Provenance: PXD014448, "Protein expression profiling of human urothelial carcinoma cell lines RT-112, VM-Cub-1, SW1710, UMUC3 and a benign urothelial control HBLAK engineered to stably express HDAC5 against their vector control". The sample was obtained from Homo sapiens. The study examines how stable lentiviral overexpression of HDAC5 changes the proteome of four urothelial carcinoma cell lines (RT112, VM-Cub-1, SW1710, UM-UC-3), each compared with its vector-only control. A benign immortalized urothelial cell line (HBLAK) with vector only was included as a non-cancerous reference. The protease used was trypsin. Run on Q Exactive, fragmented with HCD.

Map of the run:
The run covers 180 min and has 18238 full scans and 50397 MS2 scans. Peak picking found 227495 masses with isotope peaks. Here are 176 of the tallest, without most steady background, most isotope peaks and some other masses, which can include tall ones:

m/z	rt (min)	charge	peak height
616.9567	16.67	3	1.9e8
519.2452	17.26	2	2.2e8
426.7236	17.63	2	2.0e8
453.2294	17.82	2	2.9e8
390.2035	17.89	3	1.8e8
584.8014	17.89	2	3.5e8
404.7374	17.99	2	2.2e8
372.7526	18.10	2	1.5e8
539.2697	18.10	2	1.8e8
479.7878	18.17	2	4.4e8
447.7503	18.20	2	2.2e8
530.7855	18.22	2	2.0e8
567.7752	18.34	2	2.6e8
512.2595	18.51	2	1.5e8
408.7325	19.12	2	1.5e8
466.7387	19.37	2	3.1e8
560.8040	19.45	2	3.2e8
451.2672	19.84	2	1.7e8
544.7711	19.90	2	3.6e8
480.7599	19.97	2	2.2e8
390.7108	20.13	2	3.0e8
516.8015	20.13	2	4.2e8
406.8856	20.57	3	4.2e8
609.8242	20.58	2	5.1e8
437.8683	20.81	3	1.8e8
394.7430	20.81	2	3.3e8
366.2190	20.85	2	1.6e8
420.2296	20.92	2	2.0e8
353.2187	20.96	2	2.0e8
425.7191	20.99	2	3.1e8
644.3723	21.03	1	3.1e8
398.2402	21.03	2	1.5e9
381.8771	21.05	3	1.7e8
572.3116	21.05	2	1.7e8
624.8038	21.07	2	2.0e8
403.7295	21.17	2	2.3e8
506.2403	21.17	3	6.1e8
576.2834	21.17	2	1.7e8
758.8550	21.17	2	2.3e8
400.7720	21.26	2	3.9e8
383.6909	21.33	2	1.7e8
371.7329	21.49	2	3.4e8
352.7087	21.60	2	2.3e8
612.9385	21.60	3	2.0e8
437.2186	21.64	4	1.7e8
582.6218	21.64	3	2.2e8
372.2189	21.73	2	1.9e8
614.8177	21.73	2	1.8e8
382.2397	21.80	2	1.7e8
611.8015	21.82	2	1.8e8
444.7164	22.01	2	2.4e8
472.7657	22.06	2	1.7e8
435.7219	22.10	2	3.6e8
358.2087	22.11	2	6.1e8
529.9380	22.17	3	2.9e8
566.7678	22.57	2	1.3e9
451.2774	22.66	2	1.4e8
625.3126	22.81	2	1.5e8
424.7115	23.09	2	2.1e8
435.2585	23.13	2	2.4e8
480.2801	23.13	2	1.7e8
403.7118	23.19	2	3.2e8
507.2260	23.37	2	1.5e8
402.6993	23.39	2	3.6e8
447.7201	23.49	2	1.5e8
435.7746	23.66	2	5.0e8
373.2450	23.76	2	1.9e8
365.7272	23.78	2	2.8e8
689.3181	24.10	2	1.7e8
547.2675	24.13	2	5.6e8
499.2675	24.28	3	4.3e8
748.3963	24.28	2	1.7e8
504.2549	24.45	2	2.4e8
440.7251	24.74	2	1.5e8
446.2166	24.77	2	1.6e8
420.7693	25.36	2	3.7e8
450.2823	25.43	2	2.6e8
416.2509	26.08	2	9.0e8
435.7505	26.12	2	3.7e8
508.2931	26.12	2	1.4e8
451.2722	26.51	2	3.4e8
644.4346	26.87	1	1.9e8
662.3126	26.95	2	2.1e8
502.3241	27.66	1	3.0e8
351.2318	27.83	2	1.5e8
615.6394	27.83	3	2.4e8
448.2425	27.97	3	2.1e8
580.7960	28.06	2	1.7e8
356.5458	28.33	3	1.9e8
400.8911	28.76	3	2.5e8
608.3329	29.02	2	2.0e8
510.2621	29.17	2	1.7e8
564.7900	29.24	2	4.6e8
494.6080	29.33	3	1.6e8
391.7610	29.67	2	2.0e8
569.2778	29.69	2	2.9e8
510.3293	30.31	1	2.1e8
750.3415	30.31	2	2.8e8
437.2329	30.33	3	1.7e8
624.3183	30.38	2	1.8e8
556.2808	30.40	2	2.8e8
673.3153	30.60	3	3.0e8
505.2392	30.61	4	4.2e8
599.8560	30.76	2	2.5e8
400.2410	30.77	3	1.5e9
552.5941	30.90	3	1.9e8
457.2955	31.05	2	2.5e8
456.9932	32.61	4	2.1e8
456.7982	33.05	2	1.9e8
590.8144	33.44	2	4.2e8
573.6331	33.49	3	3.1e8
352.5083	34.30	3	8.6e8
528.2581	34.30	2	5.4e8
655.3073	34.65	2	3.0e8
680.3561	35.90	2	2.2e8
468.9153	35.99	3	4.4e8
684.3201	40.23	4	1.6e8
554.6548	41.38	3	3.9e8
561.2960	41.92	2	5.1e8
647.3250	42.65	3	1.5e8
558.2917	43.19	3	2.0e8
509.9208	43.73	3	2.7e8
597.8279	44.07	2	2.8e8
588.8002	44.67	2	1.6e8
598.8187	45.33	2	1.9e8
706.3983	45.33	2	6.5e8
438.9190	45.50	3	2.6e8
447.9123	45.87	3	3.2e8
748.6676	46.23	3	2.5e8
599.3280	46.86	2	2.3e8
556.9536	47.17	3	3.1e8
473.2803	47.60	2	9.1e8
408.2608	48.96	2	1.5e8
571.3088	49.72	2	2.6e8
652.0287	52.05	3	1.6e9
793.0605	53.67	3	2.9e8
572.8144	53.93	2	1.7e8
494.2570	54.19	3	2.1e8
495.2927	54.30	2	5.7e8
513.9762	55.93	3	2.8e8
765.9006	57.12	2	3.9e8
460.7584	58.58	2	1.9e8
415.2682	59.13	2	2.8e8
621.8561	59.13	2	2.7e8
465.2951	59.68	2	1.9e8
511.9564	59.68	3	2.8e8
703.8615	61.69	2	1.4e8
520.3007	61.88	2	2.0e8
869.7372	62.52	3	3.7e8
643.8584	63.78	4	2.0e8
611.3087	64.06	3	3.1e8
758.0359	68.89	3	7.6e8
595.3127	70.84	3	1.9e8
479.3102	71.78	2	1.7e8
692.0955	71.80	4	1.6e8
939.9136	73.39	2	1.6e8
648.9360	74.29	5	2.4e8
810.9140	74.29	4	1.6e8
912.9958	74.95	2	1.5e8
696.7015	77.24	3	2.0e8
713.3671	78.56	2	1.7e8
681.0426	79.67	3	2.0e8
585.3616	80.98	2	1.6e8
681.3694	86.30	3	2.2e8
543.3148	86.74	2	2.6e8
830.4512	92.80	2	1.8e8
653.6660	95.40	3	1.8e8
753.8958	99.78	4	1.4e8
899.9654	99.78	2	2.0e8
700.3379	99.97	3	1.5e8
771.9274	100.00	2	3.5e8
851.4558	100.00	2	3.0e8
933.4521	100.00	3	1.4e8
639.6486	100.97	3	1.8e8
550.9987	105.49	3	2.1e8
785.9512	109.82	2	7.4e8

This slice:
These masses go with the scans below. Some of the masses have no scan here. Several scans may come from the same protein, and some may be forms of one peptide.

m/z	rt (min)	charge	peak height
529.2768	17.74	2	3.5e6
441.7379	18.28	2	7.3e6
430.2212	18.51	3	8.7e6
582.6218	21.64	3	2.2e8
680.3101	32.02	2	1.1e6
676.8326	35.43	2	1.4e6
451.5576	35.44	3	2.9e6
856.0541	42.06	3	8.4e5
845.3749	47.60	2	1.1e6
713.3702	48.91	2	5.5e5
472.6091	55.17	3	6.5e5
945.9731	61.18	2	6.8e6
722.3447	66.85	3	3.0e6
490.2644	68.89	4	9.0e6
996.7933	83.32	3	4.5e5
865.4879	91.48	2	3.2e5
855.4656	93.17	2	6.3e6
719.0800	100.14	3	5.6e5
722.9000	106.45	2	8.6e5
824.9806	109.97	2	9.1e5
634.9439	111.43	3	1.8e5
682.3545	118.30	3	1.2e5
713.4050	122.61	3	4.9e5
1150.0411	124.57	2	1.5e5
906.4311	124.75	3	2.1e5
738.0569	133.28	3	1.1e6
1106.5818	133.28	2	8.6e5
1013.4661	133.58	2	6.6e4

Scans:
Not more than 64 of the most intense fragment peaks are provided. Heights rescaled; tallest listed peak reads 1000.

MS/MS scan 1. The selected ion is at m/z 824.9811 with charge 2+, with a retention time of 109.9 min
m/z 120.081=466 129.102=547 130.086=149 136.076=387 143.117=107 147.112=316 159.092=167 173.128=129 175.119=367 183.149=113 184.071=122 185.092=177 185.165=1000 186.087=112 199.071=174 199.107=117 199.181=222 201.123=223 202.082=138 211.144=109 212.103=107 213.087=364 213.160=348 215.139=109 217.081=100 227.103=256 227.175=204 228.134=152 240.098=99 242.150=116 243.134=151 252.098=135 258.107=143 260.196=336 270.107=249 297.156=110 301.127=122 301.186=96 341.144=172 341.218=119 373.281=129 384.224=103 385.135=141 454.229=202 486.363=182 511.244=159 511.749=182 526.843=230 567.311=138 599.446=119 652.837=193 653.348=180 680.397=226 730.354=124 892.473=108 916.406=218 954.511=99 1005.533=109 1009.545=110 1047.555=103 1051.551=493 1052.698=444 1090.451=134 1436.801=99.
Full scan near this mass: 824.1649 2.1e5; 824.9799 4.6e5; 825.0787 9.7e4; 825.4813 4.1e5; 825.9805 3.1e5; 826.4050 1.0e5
Top hit: IVDGPDPENIILILK 0.99
Protein: DnaJ homolog subfamily C member 13 (DNAJC13, O75165)
Explained peaks: 129.10: y1-H2O, 130.09: y1-NH3, 147.11: y1, 185.17: a2, 213.16: b2, 260.20: y2, 270.11: DGP internal, 341.14: PEN internal, 341.22: NII internal, 373.28: y3, 385.14: DGPD internal, 454.23: PENI internal, 486.36: y4, 526.84: y9(2+), 567.31: PENII internal, 599.45: y5, 680.40: PENIIL internal, 1436.80: y13

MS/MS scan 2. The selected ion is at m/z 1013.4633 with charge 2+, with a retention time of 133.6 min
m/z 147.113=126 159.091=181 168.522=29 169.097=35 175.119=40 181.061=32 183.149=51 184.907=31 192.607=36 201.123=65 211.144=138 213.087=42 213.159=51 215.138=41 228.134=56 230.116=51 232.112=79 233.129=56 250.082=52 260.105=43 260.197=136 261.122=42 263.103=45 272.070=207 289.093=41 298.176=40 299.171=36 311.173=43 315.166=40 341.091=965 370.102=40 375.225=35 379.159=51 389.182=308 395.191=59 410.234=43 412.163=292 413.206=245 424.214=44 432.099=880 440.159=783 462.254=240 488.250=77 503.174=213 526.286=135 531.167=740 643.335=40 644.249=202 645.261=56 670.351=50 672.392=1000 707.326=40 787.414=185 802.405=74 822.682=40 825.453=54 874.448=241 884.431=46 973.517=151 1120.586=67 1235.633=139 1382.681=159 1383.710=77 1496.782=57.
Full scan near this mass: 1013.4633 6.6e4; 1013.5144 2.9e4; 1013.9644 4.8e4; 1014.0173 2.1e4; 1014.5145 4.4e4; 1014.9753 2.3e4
Top hit: (-17.03)-QC(+57.02)C(+57.02)VLFDFVSDPLSDLK 0.90
Protein: Serine/threonine-protein phosphatase 2A 56 kDa regulatory subunit gamma isoform (PPP2R5C, Q13362) (or a close relative)
Explained peaks: 147.11: y1, 183.15: PL-CO internal, 201.12: LS internal, 211.14: PL internal, 213.09: DP internal, 213.16: VL internal, 232.11: C(+57.02)V-CO internal, 260.11: C(+57.02)V internal, 260.20: y2, 263.10: FD internal, 272.07: b2, 298.18: PLS internal, 375.23: y3, 432.10: b3, 462.25: y4, 503.17: a4, 526.29: PLSDL internal, 531.17: b4, 644.25: b5, 672.39: y6, 787.41: y7, 874.45: y8, 973.52: y9, 1120.59: y10, 1382.68: y12

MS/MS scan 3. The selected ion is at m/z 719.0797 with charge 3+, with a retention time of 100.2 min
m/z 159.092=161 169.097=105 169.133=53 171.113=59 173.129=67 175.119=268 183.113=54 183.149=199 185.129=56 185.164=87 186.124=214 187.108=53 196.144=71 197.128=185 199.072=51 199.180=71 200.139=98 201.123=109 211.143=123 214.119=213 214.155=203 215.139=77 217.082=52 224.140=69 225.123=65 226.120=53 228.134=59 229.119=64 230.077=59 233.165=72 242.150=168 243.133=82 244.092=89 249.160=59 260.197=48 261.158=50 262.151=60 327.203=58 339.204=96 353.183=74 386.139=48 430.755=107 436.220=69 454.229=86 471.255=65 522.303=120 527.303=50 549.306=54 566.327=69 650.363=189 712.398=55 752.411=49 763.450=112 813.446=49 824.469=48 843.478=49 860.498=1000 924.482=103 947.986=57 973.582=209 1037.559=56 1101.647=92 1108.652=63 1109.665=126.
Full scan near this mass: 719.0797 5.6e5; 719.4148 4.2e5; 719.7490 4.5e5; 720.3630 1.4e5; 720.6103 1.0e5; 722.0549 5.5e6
Top hit: QLQTLKDNLQLPLQFLSR 0.99
Protein: NPC intracellular cholesterol transporter 1 (NPC1, O15118)
Explained peaks: 173.13: LS-CO internal, 175.12: y1, 183.11: LS-H2O internal, 183.15: LP-CO internal, 197.13: TL-H2O internal, 200.14: NL-CO internal, 201.12: LS internal, 211.14: LP internal, 214.16: a2, 215.14: TL internal, 224.14: b2-H2O, 225.12: b2-NH3, 228.13: NL internal, 230.08: DN internal, 233.17: FL-CO internal, 242.15: b2, 261.16: FL internal, 262.15: y2, 339.20: QLP internal, 353.18: b3-NH3, 430.76: y7(2+), 454.23: b4-NH3, 471.26: b4, 522.30: y4, 566.33: b5-H2O, 650.36: y5, 763.45: y6, 843.48: y7-NH3, 860.50: y7, 924.48: b8-NH3, 973.58: y8, 1037.56: b9-NH3, 1101.65: y9

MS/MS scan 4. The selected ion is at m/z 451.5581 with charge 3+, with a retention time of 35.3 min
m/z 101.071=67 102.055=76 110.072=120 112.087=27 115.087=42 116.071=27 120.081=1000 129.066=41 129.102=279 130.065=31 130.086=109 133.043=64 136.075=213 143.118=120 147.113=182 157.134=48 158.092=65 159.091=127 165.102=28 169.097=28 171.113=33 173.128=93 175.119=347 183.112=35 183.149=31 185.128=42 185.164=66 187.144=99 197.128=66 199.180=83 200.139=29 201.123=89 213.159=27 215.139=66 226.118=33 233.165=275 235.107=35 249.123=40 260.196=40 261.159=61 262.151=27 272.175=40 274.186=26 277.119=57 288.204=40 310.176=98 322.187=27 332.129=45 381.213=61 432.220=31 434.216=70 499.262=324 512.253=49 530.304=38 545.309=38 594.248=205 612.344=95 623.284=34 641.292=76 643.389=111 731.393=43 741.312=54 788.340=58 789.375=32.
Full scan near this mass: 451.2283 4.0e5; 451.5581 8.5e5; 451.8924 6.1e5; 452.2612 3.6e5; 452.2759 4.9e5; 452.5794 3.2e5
Top hit: NRLDIFC(+57.02)C(+57.02)VR 0.99
Protein: NPC intracellular cholesterol transporter 1 (NPC1, O15118)
Explained peaks: 112.09: immonium R-NH3, 120.08: immonium F, 133.04: immonium C(cam), 158.09: y1-NH3, 175.12: y1, 274.19: y2, 434.22: y3, 499.26: b4, 594.25: y4, 612.34: b5, 741.31: y5

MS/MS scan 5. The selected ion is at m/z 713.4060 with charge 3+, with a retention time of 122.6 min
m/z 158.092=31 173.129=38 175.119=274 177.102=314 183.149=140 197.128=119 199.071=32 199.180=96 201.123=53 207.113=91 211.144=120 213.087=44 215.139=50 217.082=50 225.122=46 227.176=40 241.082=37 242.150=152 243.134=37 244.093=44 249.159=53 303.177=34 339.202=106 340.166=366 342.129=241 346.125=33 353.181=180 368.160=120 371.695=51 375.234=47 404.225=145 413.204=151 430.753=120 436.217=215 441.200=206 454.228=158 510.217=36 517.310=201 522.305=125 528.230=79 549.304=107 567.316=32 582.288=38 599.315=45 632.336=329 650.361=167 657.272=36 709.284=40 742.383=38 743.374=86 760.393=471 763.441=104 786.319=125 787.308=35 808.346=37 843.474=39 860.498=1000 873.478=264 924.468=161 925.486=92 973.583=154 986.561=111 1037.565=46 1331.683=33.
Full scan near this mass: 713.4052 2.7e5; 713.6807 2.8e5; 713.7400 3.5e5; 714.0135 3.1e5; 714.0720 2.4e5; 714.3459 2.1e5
Relative to scan 3, this peptide measures about 17.02 Da lighter. Recurring here: scan 3's y1, y4, y5, y6, y7, y7(2+) and y8. Moved by the same mass: scan 3's b2 to 225.12, b4 to 454.23.
Top hit: (-17.03)-QLQTLKDNLQLPLQFLSR 0.99
Protein: NPC intracellular cholesterol transporter 1 (NPC1, O15118)
Explained peaks: 158.09: y1-NH3, 173.13: LS-CO internal, 175.12: y1, 183.15: LP-CO internal, 197.13: a2, 201.12: LS internal, 207.11: b2-H2O, 211.14: LP internal, 215.14: TL internal, 225.12: b2, 242.15: LQ internal, 339.20: b6-H2O(2+), 353.18: b3, 375.23: y3, 430.75: y7(2+), 436.22: b4-H2O, 454.23: b4, 522.31: y4, 549.30: b5-H2O, 567.32: b5, 650.36: y5, 763.44: y6, 843.47: y7-NH3, 860.50: y7, 873.48: b15-H2O(2+), 924.47: b8, 973.58: y8, 1037.57: b9

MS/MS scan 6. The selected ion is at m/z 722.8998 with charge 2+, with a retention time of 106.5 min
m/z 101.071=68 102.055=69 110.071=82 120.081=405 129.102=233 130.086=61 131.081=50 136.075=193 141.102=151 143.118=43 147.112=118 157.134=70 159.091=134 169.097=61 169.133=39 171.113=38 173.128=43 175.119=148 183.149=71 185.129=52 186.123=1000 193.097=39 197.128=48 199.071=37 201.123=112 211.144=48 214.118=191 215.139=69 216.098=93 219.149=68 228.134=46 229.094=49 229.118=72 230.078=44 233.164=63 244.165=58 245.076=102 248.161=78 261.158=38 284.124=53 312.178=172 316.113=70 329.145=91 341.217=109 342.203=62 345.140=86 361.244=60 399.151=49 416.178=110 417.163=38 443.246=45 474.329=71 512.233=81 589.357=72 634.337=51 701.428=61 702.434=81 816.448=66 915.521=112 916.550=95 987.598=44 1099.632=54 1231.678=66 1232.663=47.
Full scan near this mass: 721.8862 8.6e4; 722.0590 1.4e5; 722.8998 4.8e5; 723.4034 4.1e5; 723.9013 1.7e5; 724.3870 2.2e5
Top hit: (+57.02)-GVDEATIIDILTK 0.70
Protein: Annexin A1 (ANXA1, P04083), if the peptide is right
Explained peaks: 102.06: immonium E, 129.10: y1-H2O, 130.09: y1-NH3, 147.11: y1, 186.12: a2, 214.12: b2, 248.16: y2, 316.11: DEA internal, 329.15: b3, 342.20: IID internal, 361.24: y3, 417.16: DEAT internal, 443.25: TIID internal, 474.33: y4, 589.36: y5, 702.43: y6, 987.60: y9, 1099.63: y10-NH3, 1231.68: y11

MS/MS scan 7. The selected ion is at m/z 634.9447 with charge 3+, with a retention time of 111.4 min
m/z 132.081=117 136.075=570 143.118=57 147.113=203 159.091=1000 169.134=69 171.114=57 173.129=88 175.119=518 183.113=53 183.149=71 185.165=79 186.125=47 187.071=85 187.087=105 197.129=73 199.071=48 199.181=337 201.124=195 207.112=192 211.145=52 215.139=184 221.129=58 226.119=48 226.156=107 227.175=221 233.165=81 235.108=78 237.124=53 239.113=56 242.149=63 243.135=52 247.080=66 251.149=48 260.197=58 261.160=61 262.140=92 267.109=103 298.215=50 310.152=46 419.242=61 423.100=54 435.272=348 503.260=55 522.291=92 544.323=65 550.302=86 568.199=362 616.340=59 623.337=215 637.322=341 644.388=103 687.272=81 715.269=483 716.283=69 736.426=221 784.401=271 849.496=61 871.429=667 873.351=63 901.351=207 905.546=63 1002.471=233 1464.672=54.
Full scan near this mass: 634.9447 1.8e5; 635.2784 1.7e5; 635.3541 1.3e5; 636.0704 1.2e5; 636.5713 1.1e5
Top hit: HEDGEFWMSFSDFLR 0.99
Protein: Calpain-2 catalytic subunit (CAPN2, P17655)
Explained peaks: 159.09: immonium W, 175.12: y1, 187.07: GE internal, 207.11: SF-CO internal, 233.17: FL-CO internal, 235.11: SF internal, 239.11: a2, 261.16: FL internal, 267.11: b2, 435.27: y3, 550.30: y4, 568.20: b5, 637.32: y5, 687.27: a6, 715.27: b6, 784.40: y6, 871.43: y7, 873.35: a7, 901.35: b7, 1002.47: y8, 1464.67: y11

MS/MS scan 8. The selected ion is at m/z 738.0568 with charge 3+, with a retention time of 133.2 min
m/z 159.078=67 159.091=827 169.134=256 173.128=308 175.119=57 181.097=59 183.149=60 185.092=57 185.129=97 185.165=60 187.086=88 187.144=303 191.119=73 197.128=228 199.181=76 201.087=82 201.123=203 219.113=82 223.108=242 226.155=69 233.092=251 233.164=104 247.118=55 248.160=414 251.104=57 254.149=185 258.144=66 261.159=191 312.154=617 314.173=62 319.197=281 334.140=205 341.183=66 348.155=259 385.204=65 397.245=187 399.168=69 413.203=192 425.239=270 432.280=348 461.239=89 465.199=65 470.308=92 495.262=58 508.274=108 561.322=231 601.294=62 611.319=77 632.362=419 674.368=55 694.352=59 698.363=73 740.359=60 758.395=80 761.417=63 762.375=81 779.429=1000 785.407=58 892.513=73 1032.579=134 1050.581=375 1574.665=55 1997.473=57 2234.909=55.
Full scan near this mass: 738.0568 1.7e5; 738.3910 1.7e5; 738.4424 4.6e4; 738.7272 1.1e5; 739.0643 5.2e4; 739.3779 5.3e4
Top hit: YSTPVDIWSIGTIFAELATK 0.90
Protein: Cyclin-dependent kinase 1 (CDK1, P06493)
Explained peaks: 159.08: GT internal, 159.09: immonium W, 169.13: PV-CO internal, 173.13: SI-CO internal, 185.13: LA internal, 191.12: FA-CO internal, 197.13: PV internal, 201.09: AE internal, 201.12: SI internal, 219.11: FA internal, 223.11: a2, 233.09: b2-H2O, 233.16: IF-CO internal, 248.16: y2, 251.10: b2, 258.14: SIG internal, 261.16: IF internal, 312.15: PVD internal, 314.17: AEL internal, 319.20: y3, 334.14: b3-H2O, 348.16: FAE internal, 385.20: STPV internal, 413.20: TPVD internal, 425.24: PVDI internal, 432.28: y4, 461.24: IFAE internal, 561.32: y5, 611.32: PVDIW internal, 632.36: y6, 761.42: y7-H2O, 779.43: y7, 892.51: y8, 1032.58: y10-H2O, 1050.58: y10

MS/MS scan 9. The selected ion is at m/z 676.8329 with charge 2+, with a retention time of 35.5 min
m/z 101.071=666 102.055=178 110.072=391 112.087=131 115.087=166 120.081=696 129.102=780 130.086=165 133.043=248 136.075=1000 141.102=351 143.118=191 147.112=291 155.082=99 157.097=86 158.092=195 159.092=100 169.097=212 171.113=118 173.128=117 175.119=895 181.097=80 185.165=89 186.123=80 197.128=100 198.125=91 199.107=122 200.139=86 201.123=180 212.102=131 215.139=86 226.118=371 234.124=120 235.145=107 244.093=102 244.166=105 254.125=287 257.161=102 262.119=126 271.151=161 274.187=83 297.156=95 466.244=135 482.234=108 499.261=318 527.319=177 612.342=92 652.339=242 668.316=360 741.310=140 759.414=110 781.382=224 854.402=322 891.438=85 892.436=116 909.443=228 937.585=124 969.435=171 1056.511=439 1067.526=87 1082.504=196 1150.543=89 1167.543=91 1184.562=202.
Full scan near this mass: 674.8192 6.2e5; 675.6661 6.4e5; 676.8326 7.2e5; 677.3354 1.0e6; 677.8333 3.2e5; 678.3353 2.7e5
Same neutral mass as scan 4, at another charge and at about the same time. Recurring here: scan 4's b4, b5, y1, y2 and y5.
Top hit: NRLDIFC(+57.02)C(+57.02)VR 0.99
Protein: NPC intracellular cholesterol transporter 1 (NPC1, O15118)
Explained peaks: 112.09: immonium R-NH3, 120.08: immonium F, 133.04: immonium C(cam), 158.09: y1-NH3, 175.12: y1, 254.13: b2-NH3, 257.16: y2-NH3, 271.15: b2, 274.19: y2, 482.23: b4-NH3, 499.26: b4, 612.34: b5, 668.32: precursor-NH3(2+), 741.31: y5, 759.41: b6, 854.40: y6, 969.44: y7, 1082.50: y8

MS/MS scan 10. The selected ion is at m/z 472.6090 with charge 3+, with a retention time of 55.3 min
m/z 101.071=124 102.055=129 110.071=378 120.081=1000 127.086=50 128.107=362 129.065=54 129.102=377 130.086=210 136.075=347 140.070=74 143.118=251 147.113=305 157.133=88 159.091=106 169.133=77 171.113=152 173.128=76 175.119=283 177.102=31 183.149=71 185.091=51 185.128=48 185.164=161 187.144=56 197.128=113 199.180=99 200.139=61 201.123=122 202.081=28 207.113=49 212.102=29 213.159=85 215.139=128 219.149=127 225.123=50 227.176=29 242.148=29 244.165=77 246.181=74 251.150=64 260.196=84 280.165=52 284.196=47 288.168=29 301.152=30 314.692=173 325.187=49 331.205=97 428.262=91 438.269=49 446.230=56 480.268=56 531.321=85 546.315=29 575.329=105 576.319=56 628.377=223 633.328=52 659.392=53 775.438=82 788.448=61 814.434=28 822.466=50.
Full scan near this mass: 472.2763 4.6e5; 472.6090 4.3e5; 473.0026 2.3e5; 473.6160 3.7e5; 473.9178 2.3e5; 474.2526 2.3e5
Top hit: QTLLHYISNVVK with an M+1 precursor 0.90
Explained peaks: 101.07: a1, 110.07: immonium H, 129.10: y1-H2O, 130.09: y1-NH3, 136.08: immonium Y, 147.11: y1, 173.13: y3(2+), 212.10: b2-H2O, 246.18: y2, 288.17: b5-H2O(2+), 301.15: SNV internal, 325.19: b3-H2O, 438.27: b4-H2O, 480.27: y8(2+), 575.33: b5-H2O, 576.32: b5-NH3, 822.47: y7

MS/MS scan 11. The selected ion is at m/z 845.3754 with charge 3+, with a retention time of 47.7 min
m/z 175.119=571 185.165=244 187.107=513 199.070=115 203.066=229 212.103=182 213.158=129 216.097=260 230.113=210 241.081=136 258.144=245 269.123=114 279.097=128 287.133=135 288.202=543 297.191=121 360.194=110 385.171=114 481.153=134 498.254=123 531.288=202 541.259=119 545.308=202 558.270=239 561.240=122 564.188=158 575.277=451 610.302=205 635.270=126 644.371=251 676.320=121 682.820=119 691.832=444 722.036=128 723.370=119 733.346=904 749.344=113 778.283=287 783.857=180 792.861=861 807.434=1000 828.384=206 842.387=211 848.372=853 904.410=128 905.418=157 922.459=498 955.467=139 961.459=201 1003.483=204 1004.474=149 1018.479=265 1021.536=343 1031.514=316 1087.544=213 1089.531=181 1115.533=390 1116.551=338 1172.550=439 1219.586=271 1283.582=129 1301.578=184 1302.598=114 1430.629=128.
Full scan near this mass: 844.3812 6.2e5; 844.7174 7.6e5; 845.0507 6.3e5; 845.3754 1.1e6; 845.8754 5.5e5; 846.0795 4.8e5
Top hit: YSDDTPLPTPSYKYNEWADDR with an M+1 precursor 0.20; else YSDDTPLPTPSYKYN(+0.98)EWADDR 0.05
Protein: Pre-mRNA-splicing factor ATP-dependent RNA helicase PRP16 (DHX38, Q92620), if the peptide is right
Explained peaks under the best match: 175.12: y1, 481.15: b4, 564.19: b5-H2O, 733.35: b13(2+), 1018.48: y17-NH3(2+)

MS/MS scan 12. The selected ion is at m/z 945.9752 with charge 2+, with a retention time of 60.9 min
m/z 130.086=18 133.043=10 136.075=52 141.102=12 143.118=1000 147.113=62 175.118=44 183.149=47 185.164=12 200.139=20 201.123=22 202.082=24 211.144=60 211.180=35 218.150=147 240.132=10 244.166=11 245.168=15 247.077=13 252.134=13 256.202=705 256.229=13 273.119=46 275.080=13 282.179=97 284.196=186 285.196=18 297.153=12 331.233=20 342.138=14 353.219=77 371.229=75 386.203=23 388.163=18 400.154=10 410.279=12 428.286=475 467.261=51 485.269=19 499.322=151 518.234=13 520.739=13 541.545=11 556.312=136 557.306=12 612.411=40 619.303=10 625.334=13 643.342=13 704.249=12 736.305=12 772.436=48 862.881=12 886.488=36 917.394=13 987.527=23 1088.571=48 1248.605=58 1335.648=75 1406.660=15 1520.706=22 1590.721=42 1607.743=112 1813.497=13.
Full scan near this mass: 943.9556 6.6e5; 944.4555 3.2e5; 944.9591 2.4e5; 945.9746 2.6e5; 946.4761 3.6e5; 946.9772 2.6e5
Top hit: (+57.02)-IISNASC(+57.02)TTNC(+57.02)LAPLAK 0.70
Protein: Glyceraldehyde-3-phosphate dehydrogenase (GAPDH, P04406), if the peptide is right
Explained peaks: 130.09: y1-NH3, 133.04: immonium C(cam), 143.12: a1, 147.11: y1, 183.15: PL-CO internal, 200.14: y2-H2O, 201.12: y2-NH3, 202.08: SN internal, 211.14: PL internal, 218.15: y2, 256.20: a2, 273.12: SNA internal, 275.08: NC(+57.02) internal, 282.18: LAP internal, 284.20: b2, 331.23: y3, 353.22: b3-H2O, 371.23: b3, 386.20: ISNA internal, 388.16: NC(+57.02)L internal, 410.28: y4-H2O, 428.29: y4, 467.26: b4-H2O, 485.27: b4, 499.32: y5, 556.31: b5, 612.41: y6, 625.33: b6-H2O, 643.34: b6, 772.44: y7, 886.49: y8, 987.53: y9, 1088.57: y10, 1248.61: y11, 1335.65: y12, 1406.66: y13, 1520.71: y14, 1590.72: y15-NH3, 1607.74: y15

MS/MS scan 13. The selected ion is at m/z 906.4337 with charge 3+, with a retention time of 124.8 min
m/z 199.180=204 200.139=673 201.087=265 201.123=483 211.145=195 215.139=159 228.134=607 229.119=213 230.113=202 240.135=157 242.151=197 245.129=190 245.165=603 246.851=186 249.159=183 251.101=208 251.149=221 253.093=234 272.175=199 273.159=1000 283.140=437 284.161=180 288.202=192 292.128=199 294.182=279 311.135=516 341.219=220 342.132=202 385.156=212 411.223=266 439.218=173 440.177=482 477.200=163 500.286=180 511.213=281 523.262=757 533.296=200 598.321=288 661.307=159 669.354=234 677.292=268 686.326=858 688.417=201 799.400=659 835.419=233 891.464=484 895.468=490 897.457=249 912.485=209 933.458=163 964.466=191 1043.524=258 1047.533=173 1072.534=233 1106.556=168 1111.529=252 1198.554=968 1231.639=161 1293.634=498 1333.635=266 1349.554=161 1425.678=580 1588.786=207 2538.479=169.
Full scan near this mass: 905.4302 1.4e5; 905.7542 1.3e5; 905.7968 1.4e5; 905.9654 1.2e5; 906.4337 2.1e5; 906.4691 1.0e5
Top hit: NIEGFVDLSDYQGGFC(+57.02)ILYGGFSR with an M+3 precursor 0.85
Protein: DnaJ homolog subfamily C member 13 (DNAJC13, O75165)
Explained peaks: 200.14: a2, 228.13: b2, 292.13: GFS internal, 523.26: y5, 686.33: y6, 895.47: y8-NH3, 912.49: y8, 1072.53: y9, 1333.64: y12

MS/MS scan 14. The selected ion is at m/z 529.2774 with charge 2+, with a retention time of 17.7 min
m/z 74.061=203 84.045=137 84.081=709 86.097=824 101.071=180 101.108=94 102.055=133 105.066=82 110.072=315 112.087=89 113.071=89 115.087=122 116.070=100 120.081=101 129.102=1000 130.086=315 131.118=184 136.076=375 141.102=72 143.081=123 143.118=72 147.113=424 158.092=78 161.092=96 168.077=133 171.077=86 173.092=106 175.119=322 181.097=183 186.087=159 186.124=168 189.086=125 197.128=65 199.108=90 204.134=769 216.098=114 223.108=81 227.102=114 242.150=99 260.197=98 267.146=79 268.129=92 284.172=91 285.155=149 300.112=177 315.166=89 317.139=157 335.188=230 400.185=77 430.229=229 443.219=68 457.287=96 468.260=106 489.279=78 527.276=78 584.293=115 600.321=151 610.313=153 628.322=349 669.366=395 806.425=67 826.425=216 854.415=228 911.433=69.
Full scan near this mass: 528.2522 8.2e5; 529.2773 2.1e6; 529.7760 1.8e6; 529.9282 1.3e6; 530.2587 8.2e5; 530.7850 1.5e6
Top hit: C(+57.02)RPLTPEGK 0.99
Protein: NPC intracellular cholesterol transporter 1 (NPC1, O15118)
Explained peaks: 74.06: immonium T, 84.05: immonium E-H2O, 84.08: immonium K-NH3, 86.10: immonium L/I, 101.11: immonium K, 102.06: immonium E, 112.09: immonium R-NH3, 129.10: y1-H2O, 130.09: y1-NH3, 147.11: y1, 186.12: y2-H2O, 204.13: y2, 300.11: b2-NH3, 315.17: y3-H2O, 317.14: b2, 430.23: y4, 527.28: b4, 610.31: b5-H2O, 628.32: b5, 826.43: a7, 854.42: b7, 911.43: b8

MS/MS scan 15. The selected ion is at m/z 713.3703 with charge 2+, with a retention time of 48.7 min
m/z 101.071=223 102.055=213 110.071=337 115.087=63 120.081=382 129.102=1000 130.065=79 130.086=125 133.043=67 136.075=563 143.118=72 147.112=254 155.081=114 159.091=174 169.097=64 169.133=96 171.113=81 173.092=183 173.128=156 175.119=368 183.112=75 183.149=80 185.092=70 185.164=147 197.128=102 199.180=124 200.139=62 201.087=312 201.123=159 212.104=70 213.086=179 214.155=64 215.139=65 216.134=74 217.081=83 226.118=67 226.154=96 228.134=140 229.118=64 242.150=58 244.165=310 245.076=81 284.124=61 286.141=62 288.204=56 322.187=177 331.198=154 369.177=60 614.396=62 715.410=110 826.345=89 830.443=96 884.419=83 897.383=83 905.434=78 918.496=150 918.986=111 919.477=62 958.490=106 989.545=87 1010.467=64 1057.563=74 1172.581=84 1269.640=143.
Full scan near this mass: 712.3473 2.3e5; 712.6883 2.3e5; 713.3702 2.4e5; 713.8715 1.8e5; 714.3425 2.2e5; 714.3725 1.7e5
Top hit: (+57.02)-VPDVQDGELQLR 0.90
Protein: Isoform 3 of Plectin (PLEC, Q15149-3)
Explained peaks: 101.07: immonium Q, 102.06: immonium E, 129.10: a1, 175.12: y1, 226.15: a2, 288.20: y2, 369.18: b3, 715.41: y6, 830.44: y7, 897.38: b8, 958.49: y8, 1010.47: b9, 1057.56: y9, 1172.58: y10, 1269.64: y11

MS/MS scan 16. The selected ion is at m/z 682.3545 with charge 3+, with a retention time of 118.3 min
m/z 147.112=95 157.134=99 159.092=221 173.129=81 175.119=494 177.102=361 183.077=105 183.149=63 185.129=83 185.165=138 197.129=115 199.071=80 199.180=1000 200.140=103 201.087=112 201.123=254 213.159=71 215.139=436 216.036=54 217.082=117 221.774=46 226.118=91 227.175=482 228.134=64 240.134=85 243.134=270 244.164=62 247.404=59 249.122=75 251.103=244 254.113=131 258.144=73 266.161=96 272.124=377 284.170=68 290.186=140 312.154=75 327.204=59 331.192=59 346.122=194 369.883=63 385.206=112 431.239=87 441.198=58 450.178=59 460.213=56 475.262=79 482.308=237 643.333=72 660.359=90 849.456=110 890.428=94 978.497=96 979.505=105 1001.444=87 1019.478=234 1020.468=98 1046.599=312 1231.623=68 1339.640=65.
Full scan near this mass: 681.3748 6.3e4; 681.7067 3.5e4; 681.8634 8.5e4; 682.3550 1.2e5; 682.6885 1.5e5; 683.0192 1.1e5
Top hit: LLELSEELVESWWFHK 0.90
Protein: Protein disulfide isomerase CRELD1 (CRELD1, Q96HD1)
Explained peaks: 147.11: y1, 159.09: immonium W, 199.18: a2, 227.18: b2, 266.16: y2-H2O, 284.17: y2, 346.12: SEE internal, 431.24: y3, 890.43: y6, 1019.48: y7, 1231.62: y9

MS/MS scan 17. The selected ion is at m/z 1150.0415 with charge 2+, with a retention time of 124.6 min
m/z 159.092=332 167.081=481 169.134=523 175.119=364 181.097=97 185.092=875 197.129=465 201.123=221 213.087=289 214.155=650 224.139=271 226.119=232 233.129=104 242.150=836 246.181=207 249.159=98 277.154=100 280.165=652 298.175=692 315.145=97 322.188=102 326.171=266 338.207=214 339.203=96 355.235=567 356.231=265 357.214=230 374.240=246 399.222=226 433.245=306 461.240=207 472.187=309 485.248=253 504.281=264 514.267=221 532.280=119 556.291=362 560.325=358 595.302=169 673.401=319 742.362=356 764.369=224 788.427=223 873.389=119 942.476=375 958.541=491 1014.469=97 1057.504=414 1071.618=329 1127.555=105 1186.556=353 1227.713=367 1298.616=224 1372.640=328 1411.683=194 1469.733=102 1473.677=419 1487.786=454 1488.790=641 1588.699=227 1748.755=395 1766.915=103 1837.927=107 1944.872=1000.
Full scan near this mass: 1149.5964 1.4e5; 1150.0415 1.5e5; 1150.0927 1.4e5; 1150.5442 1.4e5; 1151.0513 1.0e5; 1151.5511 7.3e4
Top hit: QLLPVC(+57.02)DTWEDTVWAYFR 0.99
Protein: Nuclear pore complex protein Nup107 (NUP107, P57740)
Explained peaks: 159.09: immonium W, 175.12: y1, 214.16: a2, 224.14: b2-H2O, 242.15: b2, 322.19: y2, 338.21: b3-NH3, 355.24: b3, 472.19: PVC(+57.02)D internal, 485.25: y3, 556.29: y4, 742.36: y5, 942.48: y7, 1057.50: y8, 1186.56: y9, 1372.64: y10, 1473.68: y11, 1588.70: y12, 1748.76: y13, 1944.87: y15

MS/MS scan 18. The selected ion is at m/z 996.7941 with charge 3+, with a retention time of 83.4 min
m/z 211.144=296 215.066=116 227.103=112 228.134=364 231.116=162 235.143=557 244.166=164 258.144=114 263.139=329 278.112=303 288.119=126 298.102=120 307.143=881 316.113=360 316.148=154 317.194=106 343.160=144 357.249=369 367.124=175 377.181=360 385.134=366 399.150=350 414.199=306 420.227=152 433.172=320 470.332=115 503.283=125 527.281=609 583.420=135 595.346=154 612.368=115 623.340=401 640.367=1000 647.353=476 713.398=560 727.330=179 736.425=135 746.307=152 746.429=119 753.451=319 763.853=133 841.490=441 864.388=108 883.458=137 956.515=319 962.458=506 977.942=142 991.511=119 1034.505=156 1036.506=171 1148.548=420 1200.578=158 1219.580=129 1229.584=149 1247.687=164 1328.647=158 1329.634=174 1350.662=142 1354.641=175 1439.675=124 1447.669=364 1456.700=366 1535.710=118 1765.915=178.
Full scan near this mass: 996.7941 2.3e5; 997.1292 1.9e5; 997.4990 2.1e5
Top hit: (+42.01)-GDTSEDASIHRLEGTDLDC(+57.02)QVGGLIC(+57.02)K 0.90
Protein: Pre-mRNA-splicing factor ATP-dependent RNA helicase PRP16 (DHX38, Q92620)
Explained peaks: 215.07: b2, 228.13: GGL internal, 288.12: a3, 298.10: b3-H2O, 307.14: y2, 316.11: b3, 385.13: b4-H2O, 420.23: y3, 647.35: y6, 727.33: b13(2+), 746.43: y7, 977.94: b18(2+), 1034.51: y9, 1535.71: y14

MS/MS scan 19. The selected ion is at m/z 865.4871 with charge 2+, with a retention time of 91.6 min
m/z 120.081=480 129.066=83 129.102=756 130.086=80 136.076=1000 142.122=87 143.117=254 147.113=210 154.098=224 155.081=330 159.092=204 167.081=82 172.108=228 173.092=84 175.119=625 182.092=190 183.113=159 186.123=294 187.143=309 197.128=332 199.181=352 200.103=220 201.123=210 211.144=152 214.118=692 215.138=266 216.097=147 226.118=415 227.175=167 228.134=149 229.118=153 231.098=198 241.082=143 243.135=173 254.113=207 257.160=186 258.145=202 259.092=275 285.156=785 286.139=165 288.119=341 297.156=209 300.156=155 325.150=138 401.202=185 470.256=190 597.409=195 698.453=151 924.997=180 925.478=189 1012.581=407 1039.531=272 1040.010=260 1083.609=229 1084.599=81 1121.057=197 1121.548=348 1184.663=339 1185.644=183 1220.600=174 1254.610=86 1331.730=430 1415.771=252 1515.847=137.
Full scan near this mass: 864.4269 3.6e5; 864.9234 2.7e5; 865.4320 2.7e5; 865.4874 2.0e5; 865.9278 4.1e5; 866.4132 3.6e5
Top hit: unidentified

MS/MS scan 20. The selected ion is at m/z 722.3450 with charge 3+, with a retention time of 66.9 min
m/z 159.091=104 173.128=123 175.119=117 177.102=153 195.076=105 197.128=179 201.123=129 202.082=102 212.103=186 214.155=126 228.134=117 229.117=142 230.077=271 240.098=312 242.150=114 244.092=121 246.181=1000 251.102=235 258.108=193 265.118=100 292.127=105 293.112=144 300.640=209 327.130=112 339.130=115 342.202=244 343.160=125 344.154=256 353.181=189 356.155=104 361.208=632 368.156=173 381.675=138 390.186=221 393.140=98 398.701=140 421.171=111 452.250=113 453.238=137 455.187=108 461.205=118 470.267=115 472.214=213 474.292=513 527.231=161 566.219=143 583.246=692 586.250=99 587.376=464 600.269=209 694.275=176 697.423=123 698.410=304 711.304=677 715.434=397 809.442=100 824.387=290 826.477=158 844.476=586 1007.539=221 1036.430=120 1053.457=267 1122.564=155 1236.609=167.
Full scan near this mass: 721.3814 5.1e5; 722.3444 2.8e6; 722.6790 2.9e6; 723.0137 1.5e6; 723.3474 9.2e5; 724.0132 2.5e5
Top hit: unidentified

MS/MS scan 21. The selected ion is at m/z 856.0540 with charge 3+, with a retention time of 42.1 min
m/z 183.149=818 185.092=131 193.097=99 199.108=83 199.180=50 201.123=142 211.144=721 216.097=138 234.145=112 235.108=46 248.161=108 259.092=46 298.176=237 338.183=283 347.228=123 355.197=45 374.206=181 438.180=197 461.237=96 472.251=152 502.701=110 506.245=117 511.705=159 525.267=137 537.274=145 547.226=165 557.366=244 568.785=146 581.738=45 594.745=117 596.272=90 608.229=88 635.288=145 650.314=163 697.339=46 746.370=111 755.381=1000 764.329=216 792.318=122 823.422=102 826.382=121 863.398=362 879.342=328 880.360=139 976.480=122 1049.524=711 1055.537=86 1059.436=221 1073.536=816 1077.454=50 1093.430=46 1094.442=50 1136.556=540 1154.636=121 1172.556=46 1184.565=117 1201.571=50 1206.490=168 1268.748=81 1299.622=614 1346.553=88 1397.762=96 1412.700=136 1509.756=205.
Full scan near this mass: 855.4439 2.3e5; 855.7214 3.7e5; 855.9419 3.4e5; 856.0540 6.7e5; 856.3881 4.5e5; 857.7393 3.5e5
Top hit: (+43.01)-AAPEEHDSPTEASQPIVEEEETK 0.30
Protein: Probable ATP-dependent RNA helicase DDX47 (DDX47, Q9H0S4), if the peptide is right
Explained peaks: 248.16: y2, 506.25: y4, 537.27: y9(2+), 635.29: y5, 764.33: y6, 863.40: y7, 976.48: y8, 1073.54: y9, 1184.57: y10-NH3

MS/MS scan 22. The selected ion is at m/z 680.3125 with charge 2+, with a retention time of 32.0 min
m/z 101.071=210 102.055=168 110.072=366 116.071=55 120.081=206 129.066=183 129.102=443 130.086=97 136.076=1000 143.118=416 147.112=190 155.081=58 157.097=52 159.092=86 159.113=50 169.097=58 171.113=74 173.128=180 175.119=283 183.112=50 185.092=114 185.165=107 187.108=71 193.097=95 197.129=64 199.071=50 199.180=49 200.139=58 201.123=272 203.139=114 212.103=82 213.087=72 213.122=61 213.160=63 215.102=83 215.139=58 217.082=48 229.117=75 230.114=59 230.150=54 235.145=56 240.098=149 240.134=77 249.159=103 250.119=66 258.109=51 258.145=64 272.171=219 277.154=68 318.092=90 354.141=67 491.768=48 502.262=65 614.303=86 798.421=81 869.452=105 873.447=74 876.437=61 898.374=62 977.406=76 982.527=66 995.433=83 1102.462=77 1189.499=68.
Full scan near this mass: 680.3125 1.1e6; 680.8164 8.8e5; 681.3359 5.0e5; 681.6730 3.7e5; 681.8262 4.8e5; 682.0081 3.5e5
Top hit: no confident match

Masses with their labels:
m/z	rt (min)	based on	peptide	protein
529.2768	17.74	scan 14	C(+57.02)RPLTPEGK	NPC1
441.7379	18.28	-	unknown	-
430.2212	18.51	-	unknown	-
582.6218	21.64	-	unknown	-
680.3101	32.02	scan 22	unknown	-
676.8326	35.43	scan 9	NRLDIFC(+57.02)C(+57.02)VR	NPC1
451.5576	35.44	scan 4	NRLDIFC(+57.02)C(+57.02)VR	NPC1
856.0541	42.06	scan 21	(+43.01)-AAPEEHDSPTEASQPIVEEEETK (only a guess)	DDX47, if the peptide is right
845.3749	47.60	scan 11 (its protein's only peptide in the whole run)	YSDDTPLPTPSYKYNEWADDR with an M+1 precursor (only a guess)	DHX38, if the peptide is right (rests on one peptide)
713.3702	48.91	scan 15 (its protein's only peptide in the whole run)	(+57.02)-VPDVQDGELQLR	PLEC (rests on one peptide)
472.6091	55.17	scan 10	QTLLHYISNVVK with an M+1 precursor	-
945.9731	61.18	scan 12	(+57.02)-IISNASC(+57.02)TTNC(+57.02)LAPLAK (uncertain)	GAPDH, if the peptide is right
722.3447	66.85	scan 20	unknown	-
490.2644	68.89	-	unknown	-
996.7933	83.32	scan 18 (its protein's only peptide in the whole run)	(+42.01)-GDTSEDASIHRLEGTDLDC(+57.02)QVGGLIC(+57.02)K	DHX38 (rests on one peptide)
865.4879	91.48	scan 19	unknown	-
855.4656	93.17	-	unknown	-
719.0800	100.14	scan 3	QLQTLKDNLQLPLQFLSR	NPC1
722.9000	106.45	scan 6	(+57.02)-GVDEATIIDILTK (uncertain)	ANXA1, if the peptide is right
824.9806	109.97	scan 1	IVDGPDPENIILILK	DNAJC13
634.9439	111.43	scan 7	HEDGEFWMSFSDFLR	CAPN2
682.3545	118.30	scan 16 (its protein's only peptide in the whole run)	LLELSEELVESWWFHK	CRELD1 (rests on one peptide)
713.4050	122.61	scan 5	(-17.03)-QLQTLKDNLQLPLQFLSR	NPC1
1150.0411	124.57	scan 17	QLLPVC(+57.02)DTWEDTVWAYFR	NUP107
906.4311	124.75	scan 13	NIEGFVDLSDYQGGFC(+57.02)ILYGGFSR with an M+3 precursor	DNAJC13
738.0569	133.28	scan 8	YSTPVDIWSIGTIFAELATK	CDK1
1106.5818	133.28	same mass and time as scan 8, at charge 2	YSTPVDIWSIGTIFAELATK	CDK1
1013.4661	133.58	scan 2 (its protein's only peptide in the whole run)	(-17.03)-QC(+57.02)C(+57.02)VLFDFVSDPLSDLK	PPP2R5C (or a close relative) (rests on one peptide)

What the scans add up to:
- Scans 1 and 13: 2 peptides of DnaJ homolog subfamily C member 13 (DNAJC13, O75165). These scans cover residues 155-178 and 1360-1374 of its 2243 residues.
- Scans 3, 4, 5, 9 and 14: 3 peptides of NPC intracellular cholesterol transporter 1 (NPC1, O15118). These scans cover residues 79-96, 793-802 and 979-987 of its 1278 residues.